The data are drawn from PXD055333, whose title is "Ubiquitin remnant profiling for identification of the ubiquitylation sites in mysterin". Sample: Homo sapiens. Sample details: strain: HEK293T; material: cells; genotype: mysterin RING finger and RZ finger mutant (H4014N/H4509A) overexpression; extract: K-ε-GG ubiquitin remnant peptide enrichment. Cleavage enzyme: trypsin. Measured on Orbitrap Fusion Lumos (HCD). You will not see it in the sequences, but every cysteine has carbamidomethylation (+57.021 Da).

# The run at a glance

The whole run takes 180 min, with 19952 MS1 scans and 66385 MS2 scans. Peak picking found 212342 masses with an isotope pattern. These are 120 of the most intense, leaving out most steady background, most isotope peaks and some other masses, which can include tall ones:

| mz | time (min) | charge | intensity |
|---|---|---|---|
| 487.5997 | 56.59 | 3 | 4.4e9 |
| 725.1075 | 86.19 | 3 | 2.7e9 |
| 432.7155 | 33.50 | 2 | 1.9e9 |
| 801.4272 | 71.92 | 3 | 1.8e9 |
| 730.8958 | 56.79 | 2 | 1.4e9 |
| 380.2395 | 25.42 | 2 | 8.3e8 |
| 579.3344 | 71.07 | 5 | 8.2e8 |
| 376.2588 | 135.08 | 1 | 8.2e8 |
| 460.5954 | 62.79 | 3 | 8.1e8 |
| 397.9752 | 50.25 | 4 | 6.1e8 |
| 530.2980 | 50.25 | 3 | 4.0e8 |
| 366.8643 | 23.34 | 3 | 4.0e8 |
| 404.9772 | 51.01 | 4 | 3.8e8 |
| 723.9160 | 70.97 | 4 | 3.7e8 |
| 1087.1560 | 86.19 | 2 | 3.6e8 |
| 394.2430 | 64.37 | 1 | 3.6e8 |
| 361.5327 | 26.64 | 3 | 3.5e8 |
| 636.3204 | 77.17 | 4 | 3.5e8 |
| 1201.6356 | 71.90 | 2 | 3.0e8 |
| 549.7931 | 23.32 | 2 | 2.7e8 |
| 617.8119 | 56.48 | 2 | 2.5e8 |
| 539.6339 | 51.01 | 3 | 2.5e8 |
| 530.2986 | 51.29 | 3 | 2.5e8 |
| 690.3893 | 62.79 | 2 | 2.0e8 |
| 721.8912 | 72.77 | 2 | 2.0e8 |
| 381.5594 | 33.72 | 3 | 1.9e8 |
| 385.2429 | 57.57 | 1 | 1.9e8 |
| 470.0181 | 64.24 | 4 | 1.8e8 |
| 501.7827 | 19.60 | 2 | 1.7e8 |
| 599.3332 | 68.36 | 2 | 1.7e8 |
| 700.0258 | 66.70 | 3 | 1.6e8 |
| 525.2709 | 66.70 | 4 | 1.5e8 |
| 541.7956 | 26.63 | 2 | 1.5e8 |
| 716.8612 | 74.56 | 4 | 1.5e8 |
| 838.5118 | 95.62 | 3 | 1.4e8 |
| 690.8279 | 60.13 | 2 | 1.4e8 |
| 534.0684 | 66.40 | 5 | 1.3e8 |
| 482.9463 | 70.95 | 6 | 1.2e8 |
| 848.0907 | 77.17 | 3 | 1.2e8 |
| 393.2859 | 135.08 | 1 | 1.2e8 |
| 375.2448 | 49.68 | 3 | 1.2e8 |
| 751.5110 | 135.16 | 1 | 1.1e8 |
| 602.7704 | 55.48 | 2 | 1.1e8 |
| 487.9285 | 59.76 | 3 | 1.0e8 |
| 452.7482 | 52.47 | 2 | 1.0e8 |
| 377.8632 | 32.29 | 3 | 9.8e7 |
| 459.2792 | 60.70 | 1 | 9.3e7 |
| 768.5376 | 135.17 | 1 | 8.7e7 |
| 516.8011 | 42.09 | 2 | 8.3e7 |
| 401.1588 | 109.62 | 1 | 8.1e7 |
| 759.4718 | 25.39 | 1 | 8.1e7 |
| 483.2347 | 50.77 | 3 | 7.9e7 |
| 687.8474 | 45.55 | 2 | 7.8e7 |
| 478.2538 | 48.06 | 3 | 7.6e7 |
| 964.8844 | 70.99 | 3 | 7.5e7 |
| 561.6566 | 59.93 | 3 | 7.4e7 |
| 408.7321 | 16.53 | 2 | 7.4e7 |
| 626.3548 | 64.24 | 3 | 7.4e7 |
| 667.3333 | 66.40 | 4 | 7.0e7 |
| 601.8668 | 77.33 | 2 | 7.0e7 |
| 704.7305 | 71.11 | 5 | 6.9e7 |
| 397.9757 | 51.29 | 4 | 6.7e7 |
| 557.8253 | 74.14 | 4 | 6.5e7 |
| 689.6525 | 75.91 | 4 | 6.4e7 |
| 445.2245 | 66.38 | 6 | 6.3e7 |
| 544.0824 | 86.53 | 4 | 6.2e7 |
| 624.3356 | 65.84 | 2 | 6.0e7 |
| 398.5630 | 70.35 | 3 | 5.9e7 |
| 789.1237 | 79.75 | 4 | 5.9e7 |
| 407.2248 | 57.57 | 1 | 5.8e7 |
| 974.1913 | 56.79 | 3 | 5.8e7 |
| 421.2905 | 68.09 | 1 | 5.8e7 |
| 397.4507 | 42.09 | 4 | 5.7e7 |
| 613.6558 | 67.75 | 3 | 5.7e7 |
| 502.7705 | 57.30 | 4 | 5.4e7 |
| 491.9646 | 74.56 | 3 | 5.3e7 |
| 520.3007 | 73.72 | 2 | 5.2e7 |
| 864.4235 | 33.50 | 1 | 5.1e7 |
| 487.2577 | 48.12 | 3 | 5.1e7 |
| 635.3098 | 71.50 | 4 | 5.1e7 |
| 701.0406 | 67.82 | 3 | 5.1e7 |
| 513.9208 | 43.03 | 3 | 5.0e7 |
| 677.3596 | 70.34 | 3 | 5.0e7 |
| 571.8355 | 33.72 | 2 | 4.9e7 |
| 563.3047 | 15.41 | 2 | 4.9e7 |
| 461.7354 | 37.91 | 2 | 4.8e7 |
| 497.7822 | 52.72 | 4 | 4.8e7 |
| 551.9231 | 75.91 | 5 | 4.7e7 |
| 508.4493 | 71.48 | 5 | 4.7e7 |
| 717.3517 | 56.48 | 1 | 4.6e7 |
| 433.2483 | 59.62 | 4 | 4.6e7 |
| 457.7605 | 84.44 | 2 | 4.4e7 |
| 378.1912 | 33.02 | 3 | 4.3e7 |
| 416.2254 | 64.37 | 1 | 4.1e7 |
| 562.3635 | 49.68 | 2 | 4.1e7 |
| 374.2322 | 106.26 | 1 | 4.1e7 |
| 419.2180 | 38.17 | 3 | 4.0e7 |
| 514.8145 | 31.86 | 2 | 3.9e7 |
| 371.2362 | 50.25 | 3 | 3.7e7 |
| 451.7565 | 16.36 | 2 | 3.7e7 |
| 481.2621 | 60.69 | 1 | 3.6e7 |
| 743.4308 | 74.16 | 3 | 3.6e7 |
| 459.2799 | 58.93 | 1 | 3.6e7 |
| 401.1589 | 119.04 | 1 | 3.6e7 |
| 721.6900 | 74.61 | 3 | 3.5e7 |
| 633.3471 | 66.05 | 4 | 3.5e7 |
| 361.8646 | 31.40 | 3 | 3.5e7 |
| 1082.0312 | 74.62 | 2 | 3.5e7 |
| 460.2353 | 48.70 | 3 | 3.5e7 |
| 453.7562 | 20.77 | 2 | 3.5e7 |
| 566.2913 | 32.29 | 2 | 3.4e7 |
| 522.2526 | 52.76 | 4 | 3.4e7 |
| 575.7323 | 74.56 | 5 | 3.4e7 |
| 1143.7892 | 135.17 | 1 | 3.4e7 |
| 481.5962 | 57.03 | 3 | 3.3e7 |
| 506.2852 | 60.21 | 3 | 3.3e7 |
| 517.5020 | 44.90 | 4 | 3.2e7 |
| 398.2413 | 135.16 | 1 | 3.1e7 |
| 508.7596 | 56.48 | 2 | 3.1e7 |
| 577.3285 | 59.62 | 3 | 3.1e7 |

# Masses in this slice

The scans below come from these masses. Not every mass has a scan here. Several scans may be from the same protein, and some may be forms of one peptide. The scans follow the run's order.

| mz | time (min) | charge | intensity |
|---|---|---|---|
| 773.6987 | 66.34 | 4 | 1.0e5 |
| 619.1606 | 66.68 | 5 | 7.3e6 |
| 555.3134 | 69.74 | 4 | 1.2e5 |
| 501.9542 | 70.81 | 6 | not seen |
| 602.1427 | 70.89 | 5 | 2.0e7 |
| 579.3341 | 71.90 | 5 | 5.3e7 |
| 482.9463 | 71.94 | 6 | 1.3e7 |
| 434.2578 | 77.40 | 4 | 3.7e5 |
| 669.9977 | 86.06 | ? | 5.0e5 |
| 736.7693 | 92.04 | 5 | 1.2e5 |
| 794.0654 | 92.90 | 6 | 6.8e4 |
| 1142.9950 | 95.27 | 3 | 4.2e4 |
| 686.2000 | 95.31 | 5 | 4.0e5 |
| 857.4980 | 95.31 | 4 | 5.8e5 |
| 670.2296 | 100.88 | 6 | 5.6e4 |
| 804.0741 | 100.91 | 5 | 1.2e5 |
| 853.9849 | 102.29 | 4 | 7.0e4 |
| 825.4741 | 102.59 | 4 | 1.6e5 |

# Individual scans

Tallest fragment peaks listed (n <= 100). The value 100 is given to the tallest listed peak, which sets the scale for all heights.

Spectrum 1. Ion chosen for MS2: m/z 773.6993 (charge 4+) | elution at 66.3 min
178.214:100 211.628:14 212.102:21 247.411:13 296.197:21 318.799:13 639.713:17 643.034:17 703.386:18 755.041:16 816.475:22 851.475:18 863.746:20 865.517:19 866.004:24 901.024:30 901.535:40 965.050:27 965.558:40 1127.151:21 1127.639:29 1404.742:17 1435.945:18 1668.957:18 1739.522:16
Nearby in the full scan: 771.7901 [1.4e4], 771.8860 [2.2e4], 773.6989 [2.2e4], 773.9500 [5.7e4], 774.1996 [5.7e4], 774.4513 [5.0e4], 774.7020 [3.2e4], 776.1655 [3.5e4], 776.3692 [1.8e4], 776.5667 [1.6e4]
Identified fragments:
  296.197 b3-H2O
  865.517 y14++
  901.024 y15++
  965.050 y16++
  965.558 y16++ iso1
  1127.151 y19++
Peptide matches:
* VTIAQGGVLPNIQAVLLPKKTESHHK(+114.04)AK - very low, 20%
* VTIAQGGVLPNIQAVLLPKK(+114.04)TESHHKAK - very low, 20%
* VTIAQGGVLPNIQAVLLPKKTESHHKAK(+114.04) - very low, 10%
* VTIAQGGVLPNIQAVLLPK(+114.04)KTESHHKAK - very low, 5%
* another sequence or form - low, 45%
Same sequence; the site is what is uncertain.
Source protein: Histone H2A type 1-D (H2AC7, P20671) (or a close relative), if the peptide is right

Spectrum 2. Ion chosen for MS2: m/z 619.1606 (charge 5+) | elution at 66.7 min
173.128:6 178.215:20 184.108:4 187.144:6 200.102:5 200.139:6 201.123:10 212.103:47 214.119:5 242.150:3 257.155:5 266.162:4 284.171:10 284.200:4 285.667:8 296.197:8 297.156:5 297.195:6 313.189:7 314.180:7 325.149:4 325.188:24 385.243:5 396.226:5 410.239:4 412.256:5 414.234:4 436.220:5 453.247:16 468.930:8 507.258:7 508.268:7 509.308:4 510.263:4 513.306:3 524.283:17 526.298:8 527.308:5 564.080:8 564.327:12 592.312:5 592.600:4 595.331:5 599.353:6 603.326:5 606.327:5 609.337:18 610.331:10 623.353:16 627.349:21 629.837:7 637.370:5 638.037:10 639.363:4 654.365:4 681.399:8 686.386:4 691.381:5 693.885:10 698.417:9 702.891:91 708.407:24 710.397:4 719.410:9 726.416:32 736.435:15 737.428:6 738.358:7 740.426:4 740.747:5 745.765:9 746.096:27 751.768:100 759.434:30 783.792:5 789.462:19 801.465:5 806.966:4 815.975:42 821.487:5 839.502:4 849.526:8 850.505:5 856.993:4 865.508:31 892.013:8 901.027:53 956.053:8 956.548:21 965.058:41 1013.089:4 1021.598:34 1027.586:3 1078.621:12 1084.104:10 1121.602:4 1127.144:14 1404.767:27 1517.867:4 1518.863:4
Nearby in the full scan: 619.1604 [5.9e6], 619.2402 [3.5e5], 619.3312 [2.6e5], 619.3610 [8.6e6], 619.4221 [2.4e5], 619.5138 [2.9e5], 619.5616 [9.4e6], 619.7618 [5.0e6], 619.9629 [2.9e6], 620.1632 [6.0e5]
Identified fragments:
  173.128 a2
  184.108 internal PN-CO
  200.102 internal AQ
  200.139 internal KA
  201.123 b2
  212.103 internal PN
  214.119 internal GGV
  242.150 internal IQ
  266.162 internal HK
  284.200 internal AVL
  296.197 b3-H2O
  313.189 internal IAQ
  325.188 internal LPN
  385.243 b4
  412.256 internal IQAV
  414.234 internal TIAQ
  453.247 internal PNIQ
  468.930 y11+++
  513.306 b5
  524.283 internal PNIQA
  599.353 a7
  609.337 b7-H2O
  623.353 internal PNIQAV
  627.349 b7
  654.365 y10++
  681.399 y17+++
  693.885 y11-H2O++
  698.417 a8
  702.891 y11++
  708.407 b8-H2O
  719.410 y18+++
  726.416 b8
  751.768 y19+++
  759.434 y12++
  789.462 y20+++
  806.966 y13-H2O++
  815.975 y13++
  821.487 b9-H2O
  839.502 b9
  856.993 y14-NH3++
  865.508 y14++
  892.013 y15-H2O++
  901.027 y15++
  956.053 y16-H2O++
  956.548 y16-NH3++
  965.058 y16++
  1013.089 y17-NH3++
  1021.598 y17++
  1078.621 y18++
  1127.144 y19++
  1404.767 y11
  1517.867 y12
  1518.863 y12 iso1
Peptide matches:
* VTIAQGGVLPNIQAVLLPKKTESHHKAK(+114.04) - low, 45%
* VTIAQGGVLPNIQAVLLPK(+114.04)KTESHHKAK - very low, 20%
* VTIAQGGVLPNIQAVLLPKK(+114.04)TESHHKAK - very low, 15%
* VTIAQGGVLPNIQAVLLPKKTESHHK(+114.04)AK - very low, 15%
Same sequence; the site is what is uncertain.
Source protein: Histone H2A type 1-D (H2AC7, P20671) (or a close relative)

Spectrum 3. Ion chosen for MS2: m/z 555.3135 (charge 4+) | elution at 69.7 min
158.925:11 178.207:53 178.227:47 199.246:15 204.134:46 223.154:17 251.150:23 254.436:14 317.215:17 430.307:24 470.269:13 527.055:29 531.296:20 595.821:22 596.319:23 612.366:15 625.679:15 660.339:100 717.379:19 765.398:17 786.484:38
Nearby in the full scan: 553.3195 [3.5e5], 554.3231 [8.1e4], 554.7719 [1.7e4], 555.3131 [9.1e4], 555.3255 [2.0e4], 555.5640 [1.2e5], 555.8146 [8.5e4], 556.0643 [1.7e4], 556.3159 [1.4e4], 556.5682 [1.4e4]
Identified fragments:
  204.134 y2
  223.154 a2
  251.150 b2
  317.215 y3
  430.307 y4
  470.269 internal LNK(+114.04)
  531.296 b9++
  595.821 b10++
  596.319 b10++ iso1
  660.339 b11++
  765.398 b13-NH3++
  786.484 y6
Peptide matches:
* HLQLAIRNDEELNK(+114.04)LLGK - fairly high, 90%
Source protein: Histone H2A type 1-D (H2AC7, P20671) (or a close relative)

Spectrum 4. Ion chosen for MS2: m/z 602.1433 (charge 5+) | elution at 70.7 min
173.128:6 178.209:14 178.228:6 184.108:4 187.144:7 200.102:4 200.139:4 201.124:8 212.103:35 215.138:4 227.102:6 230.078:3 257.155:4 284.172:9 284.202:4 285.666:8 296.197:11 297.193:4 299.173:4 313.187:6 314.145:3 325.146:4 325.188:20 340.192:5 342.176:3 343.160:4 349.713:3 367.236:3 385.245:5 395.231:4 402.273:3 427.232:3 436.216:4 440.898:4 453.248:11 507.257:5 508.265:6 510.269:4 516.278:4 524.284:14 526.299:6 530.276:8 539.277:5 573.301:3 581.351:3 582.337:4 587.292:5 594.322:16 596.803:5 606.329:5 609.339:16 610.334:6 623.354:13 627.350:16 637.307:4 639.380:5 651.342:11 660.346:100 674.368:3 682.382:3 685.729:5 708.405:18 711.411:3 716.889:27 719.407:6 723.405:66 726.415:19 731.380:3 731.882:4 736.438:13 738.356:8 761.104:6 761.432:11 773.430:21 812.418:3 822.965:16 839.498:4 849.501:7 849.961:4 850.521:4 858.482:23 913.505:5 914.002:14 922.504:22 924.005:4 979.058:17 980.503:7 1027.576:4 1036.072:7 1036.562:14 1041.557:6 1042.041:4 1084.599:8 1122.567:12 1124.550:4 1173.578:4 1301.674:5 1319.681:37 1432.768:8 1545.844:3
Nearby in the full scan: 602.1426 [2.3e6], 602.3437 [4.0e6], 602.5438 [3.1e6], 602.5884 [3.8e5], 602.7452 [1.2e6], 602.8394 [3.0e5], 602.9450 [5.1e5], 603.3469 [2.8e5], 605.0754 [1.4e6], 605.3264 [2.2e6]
Identified fragments:
  173.128 a2
  184.108 internal PN-CO
  187.144 internal TI-CO
  200.102 internal AQ
  201.124 b2
  212.103 internal PN
  215.138 internal TI
  284.172 y2
  296.197 b3-H2O
  299.173 internal QAV
  313.187 internal IAQ
  314.145 internal AQGG
  325.188 internal LPN
  342.176 internal QGGV
  367.236 b4-H2O
  385.245 b4
  427.232 internal NIQA
  453.248 internal PNIQ
  508.265 y4
  524.284 internal PNIQA
  582.337 internal PK(+114.04)K(+114.04)
  609.339 b7-H2O
  623.354 internal PNIQAV
  627.350 b7
  637.307 y5
  651.342 y9-H2O++
  660.346 y9++
  708.405 b8-H2O
  716.889 y10++
  723.405 y17+++
  726.415 b8
  738.356 y6
  761.104 y18+++
  773.430 y11++
  822.965 y12++
  839.498 b9
  849.961 y13-NH3++
  858.482 y13++
  913.505 y14-H2O++
  914.002 y14-NH3++
  922.504 y14++
  979.058 y15++
  980.503 y7
  1036.072 y16++
  1084.599 y17++
  1301.674 y9-H2O
  1319.681 y9
  1432.768 y10
  1545.844 y11
Peptide matches:
* VTIAQGGVLPNIQAVLLPK(+114.04)K(+114.04)TESHHK - fairly high, 85%
* another sequence or form - very low, 15%
Source protein: Histone H2A type 1-D (H2AC7, P20671) (or a close relative)

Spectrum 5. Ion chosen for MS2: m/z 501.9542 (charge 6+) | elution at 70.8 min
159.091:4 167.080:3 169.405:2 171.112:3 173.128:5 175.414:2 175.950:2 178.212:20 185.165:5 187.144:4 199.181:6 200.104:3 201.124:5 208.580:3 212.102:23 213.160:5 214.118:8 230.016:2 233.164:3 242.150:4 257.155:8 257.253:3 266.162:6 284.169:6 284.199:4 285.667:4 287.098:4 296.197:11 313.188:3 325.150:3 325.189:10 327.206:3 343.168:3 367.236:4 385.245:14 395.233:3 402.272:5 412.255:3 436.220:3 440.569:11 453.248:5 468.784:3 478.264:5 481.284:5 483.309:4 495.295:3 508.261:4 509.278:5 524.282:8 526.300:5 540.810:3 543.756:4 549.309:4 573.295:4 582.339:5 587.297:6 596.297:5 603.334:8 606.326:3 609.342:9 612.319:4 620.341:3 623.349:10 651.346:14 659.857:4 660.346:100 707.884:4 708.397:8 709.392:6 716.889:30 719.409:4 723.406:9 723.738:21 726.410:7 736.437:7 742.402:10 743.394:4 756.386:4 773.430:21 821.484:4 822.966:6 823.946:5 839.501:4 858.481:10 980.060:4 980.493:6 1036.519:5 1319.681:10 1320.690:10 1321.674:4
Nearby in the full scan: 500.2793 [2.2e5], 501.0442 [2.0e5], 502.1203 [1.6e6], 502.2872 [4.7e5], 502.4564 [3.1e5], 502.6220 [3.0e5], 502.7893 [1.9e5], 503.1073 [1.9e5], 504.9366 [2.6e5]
Identified fragments:
  171.112 internal AV
  173.128 a2
  185.165 internal VL-CO
  200.104 internal AQ
  201.124 b2
  212.102 internal PN
  213.160 internal VL
  214.118 internal GGV
  242.150 internal IQ
  266.162 y2-H2O
  284.169 y2
  284.199 internal AVL
  296.197 b3-H2O
  313.188 internal IAQ
  325.189 internal LPN
  327.206 internal GGVL
  367.236 b4-H2O
  385.245 b4
  412.255 internal IQAV
  440.569 y9+++
  453.248 internal PNIQ
  478.264 y10+++
  495.295 b5-H2O
  508.261 y4
  524.282 internal PNIQA
  582.339 internal PK(+114.04)K(+114.04)
  609.342 b7-H2O
  623.349 internal PNIQAV
  651.346 y9-H2O++
  660.346 y9++
  707.884 y10-H2O++
  708.397 b8-H2O
  709.392 b8-NH3
  716.889 y10++
  723.406 y17+++
  723.738 y17+++ iso1
  726.410 b8
  773.430 y11++
  821.484 b9-H2O
  822.966 y12++
  839.501 b9
  858.481 y13++
  980.493 y7
  1319.681 y9
  1320.690 y9 iso1
Peptide matches:
* VTIAQGGVLPNIQAVLLPK(+114.04)K(+114.04)TESHHK - low, 40%
* another sequence or form - low, 60%
Source protein: Histone H2A type 1-D (H2AC7, P20671) (or a close relative), if the peptide is right

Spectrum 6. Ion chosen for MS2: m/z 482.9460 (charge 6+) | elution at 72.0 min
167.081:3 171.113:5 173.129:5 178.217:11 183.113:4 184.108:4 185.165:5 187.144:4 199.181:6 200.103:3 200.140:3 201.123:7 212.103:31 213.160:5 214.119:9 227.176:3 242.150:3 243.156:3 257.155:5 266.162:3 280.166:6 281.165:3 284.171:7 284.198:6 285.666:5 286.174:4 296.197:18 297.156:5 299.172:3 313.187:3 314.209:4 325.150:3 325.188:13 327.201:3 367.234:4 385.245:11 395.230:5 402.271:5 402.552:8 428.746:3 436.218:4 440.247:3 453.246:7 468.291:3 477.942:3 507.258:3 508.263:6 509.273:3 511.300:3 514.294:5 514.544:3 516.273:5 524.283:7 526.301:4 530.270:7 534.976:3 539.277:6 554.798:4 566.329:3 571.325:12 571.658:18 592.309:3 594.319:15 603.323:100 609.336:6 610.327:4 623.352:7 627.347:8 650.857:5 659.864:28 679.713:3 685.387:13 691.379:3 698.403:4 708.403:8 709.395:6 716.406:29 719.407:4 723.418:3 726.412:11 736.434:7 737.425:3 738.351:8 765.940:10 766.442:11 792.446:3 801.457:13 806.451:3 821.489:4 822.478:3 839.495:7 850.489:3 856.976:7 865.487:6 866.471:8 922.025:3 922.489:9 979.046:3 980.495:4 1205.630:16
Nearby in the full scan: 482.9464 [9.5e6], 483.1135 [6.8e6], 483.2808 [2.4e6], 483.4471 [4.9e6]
Against scan 4, the neutral mass is about 114.05 Da lighter. Recurring here: that scan's b4, b7, b8, b9, y2, y4, y6 and y7. Shifted by that mass, divided by the ion's charge: that scan's y9 to 1205.630, y9++ to 603.323, y10++ to 659.864, y11++ to 716.406, y12++ to 765.940.
Identified fragments:
  171.113 internal AV
  173.129 a2
  183.113 b2-H2O
  184.108 internal PN-CO
  185.165 internal VL-CO
  199.181 internal LL-CO
  200.103 internal AQ
  201.123 b2
  212.103 internal PN
  213.160 internal VL
  214.119 internal GGV
  227.176 internal LL
  242.150 internal IQ
  266.162 y2-H2O
  284.171 y2
  284.198 internal AVL
  286.174 internal TIA
  296.197 b3-H2O
  299.172 internal QAV
  313.187 internal IAQ
  314.209 b3
  325.188 internal LPN
  327.201 internal GGVL
  367.234 b4-H2O
  385.245 b4
  402.552 y9+++
  440.247 y10+++
  453.246 internal PNIQ
  468.291 internal PKK(+114.04)
  477.942 y11+++
  508.263 y4
  524.283 internal PNIQA
  554.798 y8++
  594.319 y9-H2O++
  603.323 y9++
  609.336 b7-H2O
  610.327 b7-NH3
  623.352 internal PNIQAV
  627.347 b7
  650.857 y10-H2O++
  659.864 y10++
  685.387 y17+++
  708.403 b8-H2O
  709.395 b8-NH3
  716.406 y11++
  726.412 b8
  738.351 y6
  765.940 y12++
  766.442 y12++ iso1
  792.446 y13-H2O++
  801.457 y13++
  821.489 b9-H2O
  822.478 b9-NH3
  839.495 b9
  856.976 y14-NH3++
  865.487 y14++
  922.025 y15++
  979.046 y16++
  980.495 y7
  1205.630 y9
Peptide matches:
* VTIAQGGVLPNIQAVLLPKK(+114.04)TESHHK - medium, 75%
* VTIAQGGVLPNIQAVLLPK(+114.04)KTESHHK - very low, 20%
Same sequence; the site is what is uncertain.
Source protein: Histone H2A type 1-D (H2AC7, P20671) (or a close relative)

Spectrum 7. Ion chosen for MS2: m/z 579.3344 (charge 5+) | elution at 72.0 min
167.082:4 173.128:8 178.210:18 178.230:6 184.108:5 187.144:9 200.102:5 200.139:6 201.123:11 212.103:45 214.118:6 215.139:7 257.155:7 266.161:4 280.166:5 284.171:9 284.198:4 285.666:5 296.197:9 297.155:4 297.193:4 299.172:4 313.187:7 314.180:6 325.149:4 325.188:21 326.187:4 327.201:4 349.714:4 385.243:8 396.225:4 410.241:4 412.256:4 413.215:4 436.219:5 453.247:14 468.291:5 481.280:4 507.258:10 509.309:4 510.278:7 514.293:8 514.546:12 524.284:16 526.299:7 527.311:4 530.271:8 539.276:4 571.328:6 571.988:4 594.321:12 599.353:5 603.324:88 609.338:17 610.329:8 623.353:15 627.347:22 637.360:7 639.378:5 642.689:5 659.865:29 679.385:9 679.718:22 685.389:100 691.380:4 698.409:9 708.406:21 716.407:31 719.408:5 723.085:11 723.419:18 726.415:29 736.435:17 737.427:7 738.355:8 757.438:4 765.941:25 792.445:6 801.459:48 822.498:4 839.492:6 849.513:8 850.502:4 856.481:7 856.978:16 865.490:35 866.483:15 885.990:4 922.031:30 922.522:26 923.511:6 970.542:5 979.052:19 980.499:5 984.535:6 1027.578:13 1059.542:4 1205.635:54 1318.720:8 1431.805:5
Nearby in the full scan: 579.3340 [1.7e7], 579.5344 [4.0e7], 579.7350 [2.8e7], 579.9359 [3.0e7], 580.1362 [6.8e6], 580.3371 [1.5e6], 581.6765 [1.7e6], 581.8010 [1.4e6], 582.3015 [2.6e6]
Relative to scan 4, the neutral mass is about 114.04 Da lighter. Recurring here: that scan's b2, b4, b7, b8, b9, y2, y6 and y7. Shifted by that mass, divided by the ion's charge: that scan's y9 to 1205.635, y9++ to 603.324, y10 to 1318.720, y10++ to 659.865, y11 to 1431.805.
Identified fragments:
  173.128 a2
  184.108 internal PN-CO
  187.144 internal TI-CO
  200.102 internal AQ
  201.123 b2
  212.103 internal PN
  214.118 internal GGV
  215.139 internal TI
  266.161 y2-H2O
  284.171 y2
  284.198 internal AVL
  296.197 b3-H2O
  299.172 internal QAV
  313.187 internal IAQ
  325.188 internal LPN
  327.201 internal GGVL
  385.243 b4
  412.256 internal IQAV
  453.247 internal PNIQ
  468.291 internal PKK(+114.04)
  524.284 internal PNIQA
  594.321 y9-H2O++
  599.353 a7
  603.324 y9++
  609.338 b7-H2O
  623.353 internal PNIQAV
  627.347 b7
  659.865 y10++
  685.389 y17+++
  708.406 b8-H2O
  716.407 y11++
  723.085 y18+++
  723.419 y18+++ iso1
  726.415 b8
  738.355 y6
  765.941 y12++
  801.459 y13++
  839.492 b9
  856.481 y14-H2O++
  856.978 y14-NH3++
  865.490 y14++
  922.031 y15++
  970.542 y16-NH3++
  979.052 y16++
  980.499 y7
  1027.578 y17++
  1205.635 y9
  1318.720 y10
  1431.805 y11
Peptide matches:
* VTIAQGGVLPNIQAVLLPKK(+114.04)TESHHK - medium, 75%
* VTIAQGGVLPNIQAVLLPK(+114.04)KTESHHK - very low, 20%
Same sequence; the site is what is uncertain.
Source protein: Histone H2A type 1-D (H2AC7, P20671) (or a close relative)

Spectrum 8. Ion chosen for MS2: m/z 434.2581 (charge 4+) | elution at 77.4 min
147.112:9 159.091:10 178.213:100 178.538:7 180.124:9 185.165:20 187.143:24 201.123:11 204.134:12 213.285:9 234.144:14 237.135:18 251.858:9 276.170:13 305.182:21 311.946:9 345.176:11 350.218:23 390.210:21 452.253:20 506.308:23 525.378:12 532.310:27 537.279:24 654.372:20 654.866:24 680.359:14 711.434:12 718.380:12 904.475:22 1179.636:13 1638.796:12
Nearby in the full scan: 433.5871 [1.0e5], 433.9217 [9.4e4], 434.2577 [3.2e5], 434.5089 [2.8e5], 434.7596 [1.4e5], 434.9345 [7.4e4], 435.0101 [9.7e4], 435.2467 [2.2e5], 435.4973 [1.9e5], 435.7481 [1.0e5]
Identified fragments:
  147.112 y1
  159.091 immonium W
  185.165 a2
  234.144 y2
  345.176 y3-NH3
  532.310 y5
  654.372 y10++
  718.380 y6
  904.475 y7
  1179.636 y9
Peptide matches:
* LVTIKFKWWGLQSK - high, 99%
Source protein: Phosphatidylinositol transfer protein beta isoform (PITPNB, P48739)
Looks chimeric with: VHLVGIDIFTGK [z=3] - y2 204.134, b2 237.135, y3 305.182, b3 350.218, y4 452.253, b5 506.308, y6 680.359

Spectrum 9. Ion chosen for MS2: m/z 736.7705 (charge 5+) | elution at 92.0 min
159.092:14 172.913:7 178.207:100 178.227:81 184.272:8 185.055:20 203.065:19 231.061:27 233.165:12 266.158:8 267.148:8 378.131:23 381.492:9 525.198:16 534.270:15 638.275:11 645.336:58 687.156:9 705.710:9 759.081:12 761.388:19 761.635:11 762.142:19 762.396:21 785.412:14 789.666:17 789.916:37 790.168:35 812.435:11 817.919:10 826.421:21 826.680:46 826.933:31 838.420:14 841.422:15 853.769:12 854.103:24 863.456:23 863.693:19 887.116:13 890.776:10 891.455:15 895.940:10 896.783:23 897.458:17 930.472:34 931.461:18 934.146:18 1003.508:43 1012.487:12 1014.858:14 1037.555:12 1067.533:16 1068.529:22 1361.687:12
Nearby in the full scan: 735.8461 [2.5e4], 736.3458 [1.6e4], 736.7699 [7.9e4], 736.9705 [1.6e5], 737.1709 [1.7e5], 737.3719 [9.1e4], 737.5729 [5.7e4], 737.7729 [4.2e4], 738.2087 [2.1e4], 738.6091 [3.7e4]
Identified fragments:
  159.092 immonium W
  203.065 a2
  231.061 b2
  378.131 b3
  525.198 b4
  534.270 y9++
  638.275 b5
  645.336 y5
  897.458 y16++
  930.472 y8
  934.146 y24+++
  1003.508 y18++
  1014.858 y25+++
  1067.533 y9
  1068.529 y9 iso1
Peptide matches:
* DDFFIK(+114.04)IETWHKPDLGTLENVHGLDPNTWK - medium, 65%
* DDFFIKIETWHK(+114.04)PDLGTLENVHGLDPNTWK - very low, 25%
Same sequence; the site is what is uncertain.
Source protein: Phosphatidylinositol transfer protein beta isoform (PITPNB, P48739)

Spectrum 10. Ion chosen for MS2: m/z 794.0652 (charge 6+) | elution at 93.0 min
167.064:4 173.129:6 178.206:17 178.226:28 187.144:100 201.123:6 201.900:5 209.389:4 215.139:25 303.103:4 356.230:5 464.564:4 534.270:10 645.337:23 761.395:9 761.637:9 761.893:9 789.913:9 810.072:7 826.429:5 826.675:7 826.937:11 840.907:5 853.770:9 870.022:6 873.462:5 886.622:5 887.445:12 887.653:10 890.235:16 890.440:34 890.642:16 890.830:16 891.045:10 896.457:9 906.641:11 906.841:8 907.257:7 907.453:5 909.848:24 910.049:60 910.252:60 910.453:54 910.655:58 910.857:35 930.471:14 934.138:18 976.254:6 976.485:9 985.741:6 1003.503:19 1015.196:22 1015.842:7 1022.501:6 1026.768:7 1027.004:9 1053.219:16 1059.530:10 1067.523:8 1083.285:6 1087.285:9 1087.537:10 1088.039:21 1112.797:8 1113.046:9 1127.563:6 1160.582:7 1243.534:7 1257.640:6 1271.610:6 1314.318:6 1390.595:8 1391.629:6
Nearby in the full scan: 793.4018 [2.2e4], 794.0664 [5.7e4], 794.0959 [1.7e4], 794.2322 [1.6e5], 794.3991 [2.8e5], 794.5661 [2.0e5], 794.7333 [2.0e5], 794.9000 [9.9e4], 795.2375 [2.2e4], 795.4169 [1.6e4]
Identified fragments:
  187.144 a2
  215.139 b2
  534.270 y9++
  645.337 y5
  761.893 y13++
  840.907 y15++
  873.462 y7
  896.457 y23+++
  930.471 y8
  934.138 y24+++
  1003.503 y18++
  1067.523 y9
  1127.563 y20-NH3++
  1160.582 b28+++
Peptide matches:
* TIVTNEYMK(+114.04)DDFFIKIETWHKPDLGTLENVHGLDPNTWK - medium, 65%
* TIVTNEYMKDDFFIK(+114.04)IETWHKPDLGTLENVHGLDPNTWK - very low, 10%
* TIVTNEYMKDDFFIKIETWHK(+114.04)PDLGTLENVHGLDPNTWK - very low, 10%
Same sequence; the site is what is uncertain.
Source protein: Phosphatidylinositol transfer protein beta isoform (PITPNB, P48739)

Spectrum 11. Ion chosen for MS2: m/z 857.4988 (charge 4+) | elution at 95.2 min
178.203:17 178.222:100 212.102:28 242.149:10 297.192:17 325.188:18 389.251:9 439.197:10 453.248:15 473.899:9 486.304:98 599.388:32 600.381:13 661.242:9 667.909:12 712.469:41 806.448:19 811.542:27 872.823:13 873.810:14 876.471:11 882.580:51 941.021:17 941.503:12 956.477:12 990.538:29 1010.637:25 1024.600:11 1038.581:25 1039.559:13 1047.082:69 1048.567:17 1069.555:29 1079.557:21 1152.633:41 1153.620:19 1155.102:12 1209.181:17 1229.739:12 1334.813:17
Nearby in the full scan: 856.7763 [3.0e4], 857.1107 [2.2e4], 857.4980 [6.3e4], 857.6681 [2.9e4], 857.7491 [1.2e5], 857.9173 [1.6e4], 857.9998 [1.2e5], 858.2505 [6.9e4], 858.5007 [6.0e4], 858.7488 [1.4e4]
Identified fragments:
  212.102 internal PN
  242.149 internal IQ
  325.188 internal LPN
  389.251 y2
  453.248 internal PNIQ
  486.304 y3
  599.388 y4
  667.909 y11++
  712.469 y5
  806.448 b23+++
  811.542 y6
  872.823 b25+++
  882.580 y7
  941.021 b18++
  956.477 b8
  990.538 b19++
  1010.637 y8
  1038.581 b20-NH3++
  1047.082 b20++
  1069.555 b9
  1152.633 b22++
  1209.181 b23++
  1334.813 y11
Peptide matches:
* NDEELNKLLGKVTIAQGGVLPNIQAVLLPK(+114.04)K - fairly high, 85%
* another sequence or form - very low, 15%
Source protein: Histone H2A type 1-D (H2AC7, P20671) (or a close relative)

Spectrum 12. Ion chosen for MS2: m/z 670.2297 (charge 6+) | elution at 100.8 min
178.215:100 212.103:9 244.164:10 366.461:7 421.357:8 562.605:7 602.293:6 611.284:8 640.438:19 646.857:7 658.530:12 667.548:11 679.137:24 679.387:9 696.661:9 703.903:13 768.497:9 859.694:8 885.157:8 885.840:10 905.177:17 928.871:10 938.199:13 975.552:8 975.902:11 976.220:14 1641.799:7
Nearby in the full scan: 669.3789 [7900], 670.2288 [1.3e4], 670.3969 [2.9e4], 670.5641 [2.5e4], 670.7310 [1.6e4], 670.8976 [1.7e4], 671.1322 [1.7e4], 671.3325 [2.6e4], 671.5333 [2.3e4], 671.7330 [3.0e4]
Identified fragments:
  244.164 y2
  640.438 y6
  768.497 y7
  885.840 b24+++
  975.552 b27+++
Peptide matches:
* HLQLAIRNDEELNKLLGKVTIAQGGVLPNIQAVLLPK - low, 60%
* another sequence or form - low, 40%
Source protein: Histone H2A type 1-D (H2AC7, P20671) (or a close relative), if the peptide is right

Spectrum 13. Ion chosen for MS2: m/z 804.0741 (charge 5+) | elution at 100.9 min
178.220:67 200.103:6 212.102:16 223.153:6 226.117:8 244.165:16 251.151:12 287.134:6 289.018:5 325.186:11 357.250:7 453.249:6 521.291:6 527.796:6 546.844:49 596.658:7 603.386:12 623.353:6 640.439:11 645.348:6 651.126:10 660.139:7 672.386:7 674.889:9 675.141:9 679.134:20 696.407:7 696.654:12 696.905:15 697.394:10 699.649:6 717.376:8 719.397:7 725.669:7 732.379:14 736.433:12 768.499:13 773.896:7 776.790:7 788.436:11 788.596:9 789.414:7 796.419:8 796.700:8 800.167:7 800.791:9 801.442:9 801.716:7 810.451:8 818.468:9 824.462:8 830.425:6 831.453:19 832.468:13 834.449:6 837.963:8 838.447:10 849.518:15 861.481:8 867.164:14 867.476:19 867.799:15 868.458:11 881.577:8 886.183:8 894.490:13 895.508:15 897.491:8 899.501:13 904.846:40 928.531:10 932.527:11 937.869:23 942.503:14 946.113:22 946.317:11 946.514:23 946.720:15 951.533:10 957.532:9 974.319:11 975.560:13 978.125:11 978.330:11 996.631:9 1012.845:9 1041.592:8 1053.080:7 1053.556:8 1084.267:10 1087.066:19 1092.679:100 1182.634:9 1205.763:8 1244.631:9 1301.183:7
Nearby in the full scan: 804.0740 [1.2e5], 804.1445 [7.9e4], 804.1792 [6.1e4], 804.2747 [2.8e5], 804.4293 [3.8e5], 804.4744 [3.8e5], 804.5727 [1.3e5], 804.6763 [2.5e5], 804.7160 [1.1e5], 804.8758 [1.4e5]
Identified fragments:
  223.153 a2
  244.165 y2
  251.151 b2
  325.186 internal LPN
  357.250 y3
  453.249 internal PNIQ
  546.844 y10++
  596.658 b15+++
  603.386 y11++
  623.353 internal PNIQAV
  640.439 y6
  768.499 y7
  773.896 b13++
  881.577 y8
  894.490 b15++
  904.846 b25+++
  937.869 b26+++
  975.560 b27+++
  1092.679 y10
  1205.763 y11
Peptide matches:
* HLQLAIRNDEELNKLLGKVTIAQGGVLPNIQAVLLPK - fairly high, 90%
Source protein: Histone H2A type 1-D (H2AC7, P20671) (or a close relative)

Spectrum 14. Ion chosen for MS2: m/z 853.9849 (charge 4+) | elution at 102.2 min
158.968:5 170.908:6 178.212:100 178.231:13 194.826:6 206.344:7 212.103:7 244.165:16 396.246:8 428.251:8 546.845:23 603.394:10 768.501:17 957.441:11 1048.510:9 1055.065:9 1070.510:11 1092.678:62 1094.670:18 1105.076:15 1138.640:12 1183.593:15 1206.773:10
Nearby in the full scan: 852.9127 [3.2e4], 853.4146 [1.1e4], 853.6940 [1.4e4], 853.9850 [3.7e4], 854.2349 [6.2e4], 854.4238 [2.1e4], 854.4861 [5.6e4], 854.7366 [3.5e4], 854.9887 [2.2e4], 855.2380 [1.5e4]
Identified fragments:
  212.103 internal PN
  244.165 y2
  546.845 y10++
  603.394 y11++
  768.501 y7
  957.441 b7
  1055.065 b18++
  1070.510 b8
  1092.678 y10
  1183.593 b9
Peptide matches:
* NDEELNK(+114.04)LLGK(+114.04)VTIAQGGVLPNIQAVLLPK - very low, 30%
* another sequence or form - medium, 70%
Source protein: Histone H2A type 1-D (H2AC7, P20671) (or a close relative), if the peptide is right

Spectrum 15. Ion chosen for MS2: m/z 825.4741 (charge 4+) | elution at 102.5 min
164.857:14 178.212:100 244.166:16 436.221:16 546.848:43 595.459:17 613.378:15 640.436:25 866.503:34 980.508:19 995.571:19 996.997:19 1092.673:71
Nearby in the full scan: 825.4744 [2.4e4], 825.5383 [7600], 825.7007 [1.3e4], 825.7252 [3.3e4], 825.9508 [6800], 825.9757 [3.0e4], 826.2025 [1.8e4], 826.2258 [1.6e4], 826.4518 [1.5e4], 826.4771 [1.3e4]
Identified fragments:
  244.166 y2
  546.848 y10++
  640.436 y6
  1092.673 y10
Peptide matches:
* NDEELNK(+114.04)LLGKVTIAQGGVLPNIQAVLLPK - very low, 30%
* NDEELNKLLGK(+114.04)VTIAQGGVLPNIQAVLLPK - very low, 25%
* another sequence or form - low, 45%
Same sequence; the site is what is uncertain.
Source protein: Histone H2A type 1-D (H2AC7, P20671) (or a close relative), if the peptide is right

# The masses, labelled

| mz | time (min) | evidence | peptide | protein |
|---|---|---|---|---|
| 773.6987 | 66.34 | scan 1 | VTIAQGGVLPNIQAVLLPKKTESHHK(+114.04)AK (only a guess) | H2AC7 (or a close relative), if the peptide is right |
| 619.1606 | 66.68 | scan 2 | VTIAQGGVLPNIQAVLLPKKTESHHKAK(+114.04) (site uncertain) | H2AC7 (or a close relative) |
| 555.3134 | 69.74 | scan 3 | HLQLAIRNDEELNK(+114.04)LLGK | H2AC7 (or a close relative) |
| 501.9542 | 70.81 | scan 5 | VTIAQGGVLPNIQAVLLPK(+114.04)K(+114.04)TESHHK (only a guess) | H2AC7 (or a close relative), if the peptide is right |
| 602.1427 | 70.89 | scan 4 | VTIAQGGVLPNIQAVLLPK(+114.04)K(+114.04)TESHHK | H2AC7 (or a close relative) |
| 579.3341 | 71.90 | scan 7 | VTIAQGGVLPNIQAVLLPKK(+114.04)TESHHK (site uncertain) | H2AC7 (or a close relative) |
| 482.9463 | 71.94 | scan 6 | VTIAQGGVLPNIQAVLLPKK(+114.04)TESHHK (site uncertain) | H2AC7 (or a close relative) |
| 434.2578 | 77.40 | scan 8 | LVTIKFKWWGLQSK | PITPNB |
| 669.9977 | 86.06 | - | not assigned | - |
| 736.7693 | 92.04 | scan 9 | DDFFIK(+114.04)IETWHKPDLGTLENVHGLDPNTWK (site uncertain) | PITPNB |
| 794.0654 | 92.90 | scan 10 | TIVTNEYMK(+114.04)DDFFIKIETWHKPDLGTLENVHGLDPNTWK (site uncertain) | PITPNB |
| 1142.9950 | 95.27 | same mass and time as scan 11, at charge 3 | NDEELNKLLGKVTIAQGGVLPNIQAVLLPK(+114.04)K | H2AC7 (or a close relative) |
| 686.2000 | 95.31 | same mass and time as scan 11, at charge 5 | NDEELNKLLGKVTIAQGGVLPNIQAVLLPK(+114.04)K | H2AC7 (or a close relative) |
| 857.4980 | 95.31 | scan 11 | NDEELNKLLGKVTIAQGGVLPNIQAVLLPK(+114.04)K | H2AC7 (or a close relative) |
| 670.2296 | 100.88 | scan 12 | HLQLAIRNDEELNKLLGKVTIAQGGVLPNIQAVLLPK (uncertain) | H2AC7 (or a close relative), if the peptide is right |
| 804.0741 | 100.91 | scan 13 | HLQLAIRNDEELNKLLGKVTIAQGGVLPNIQAVLLPK | H2AC7 (or a close relative) |
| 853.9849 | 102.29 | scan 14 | NDEELNK(+114.04)LLGK(+114.04)VTIAQGGVLPNIQAVLLPK (only a guess) | H2AC7 (or a close relative), if the peptide is right |
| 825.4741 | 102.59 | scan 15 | NDEELNK(+114.04)LLGKVTIAQGGVLPNIQAVLLPK (only a guess) | H2AC7 (or a close relative), if the peptide is right |

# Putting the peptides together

- Scans 2, 3, 4, 6, 7, 11 and 13: 5 peptides of Histone H2A type 1-D (H2AC7, P20671). These scans cover residues 83-128 of its 130 residues. Each could also come from a close relative. Scans 1, 5, 12, 14 and 15 may belong here too.
- Scans 8, 9 and 10: 3 peptides of Phosphatidylinositol transfer protein beta isoform (PITPNB, P48739). These scans cover residues 96-134 and 195-208 of its 271 residues.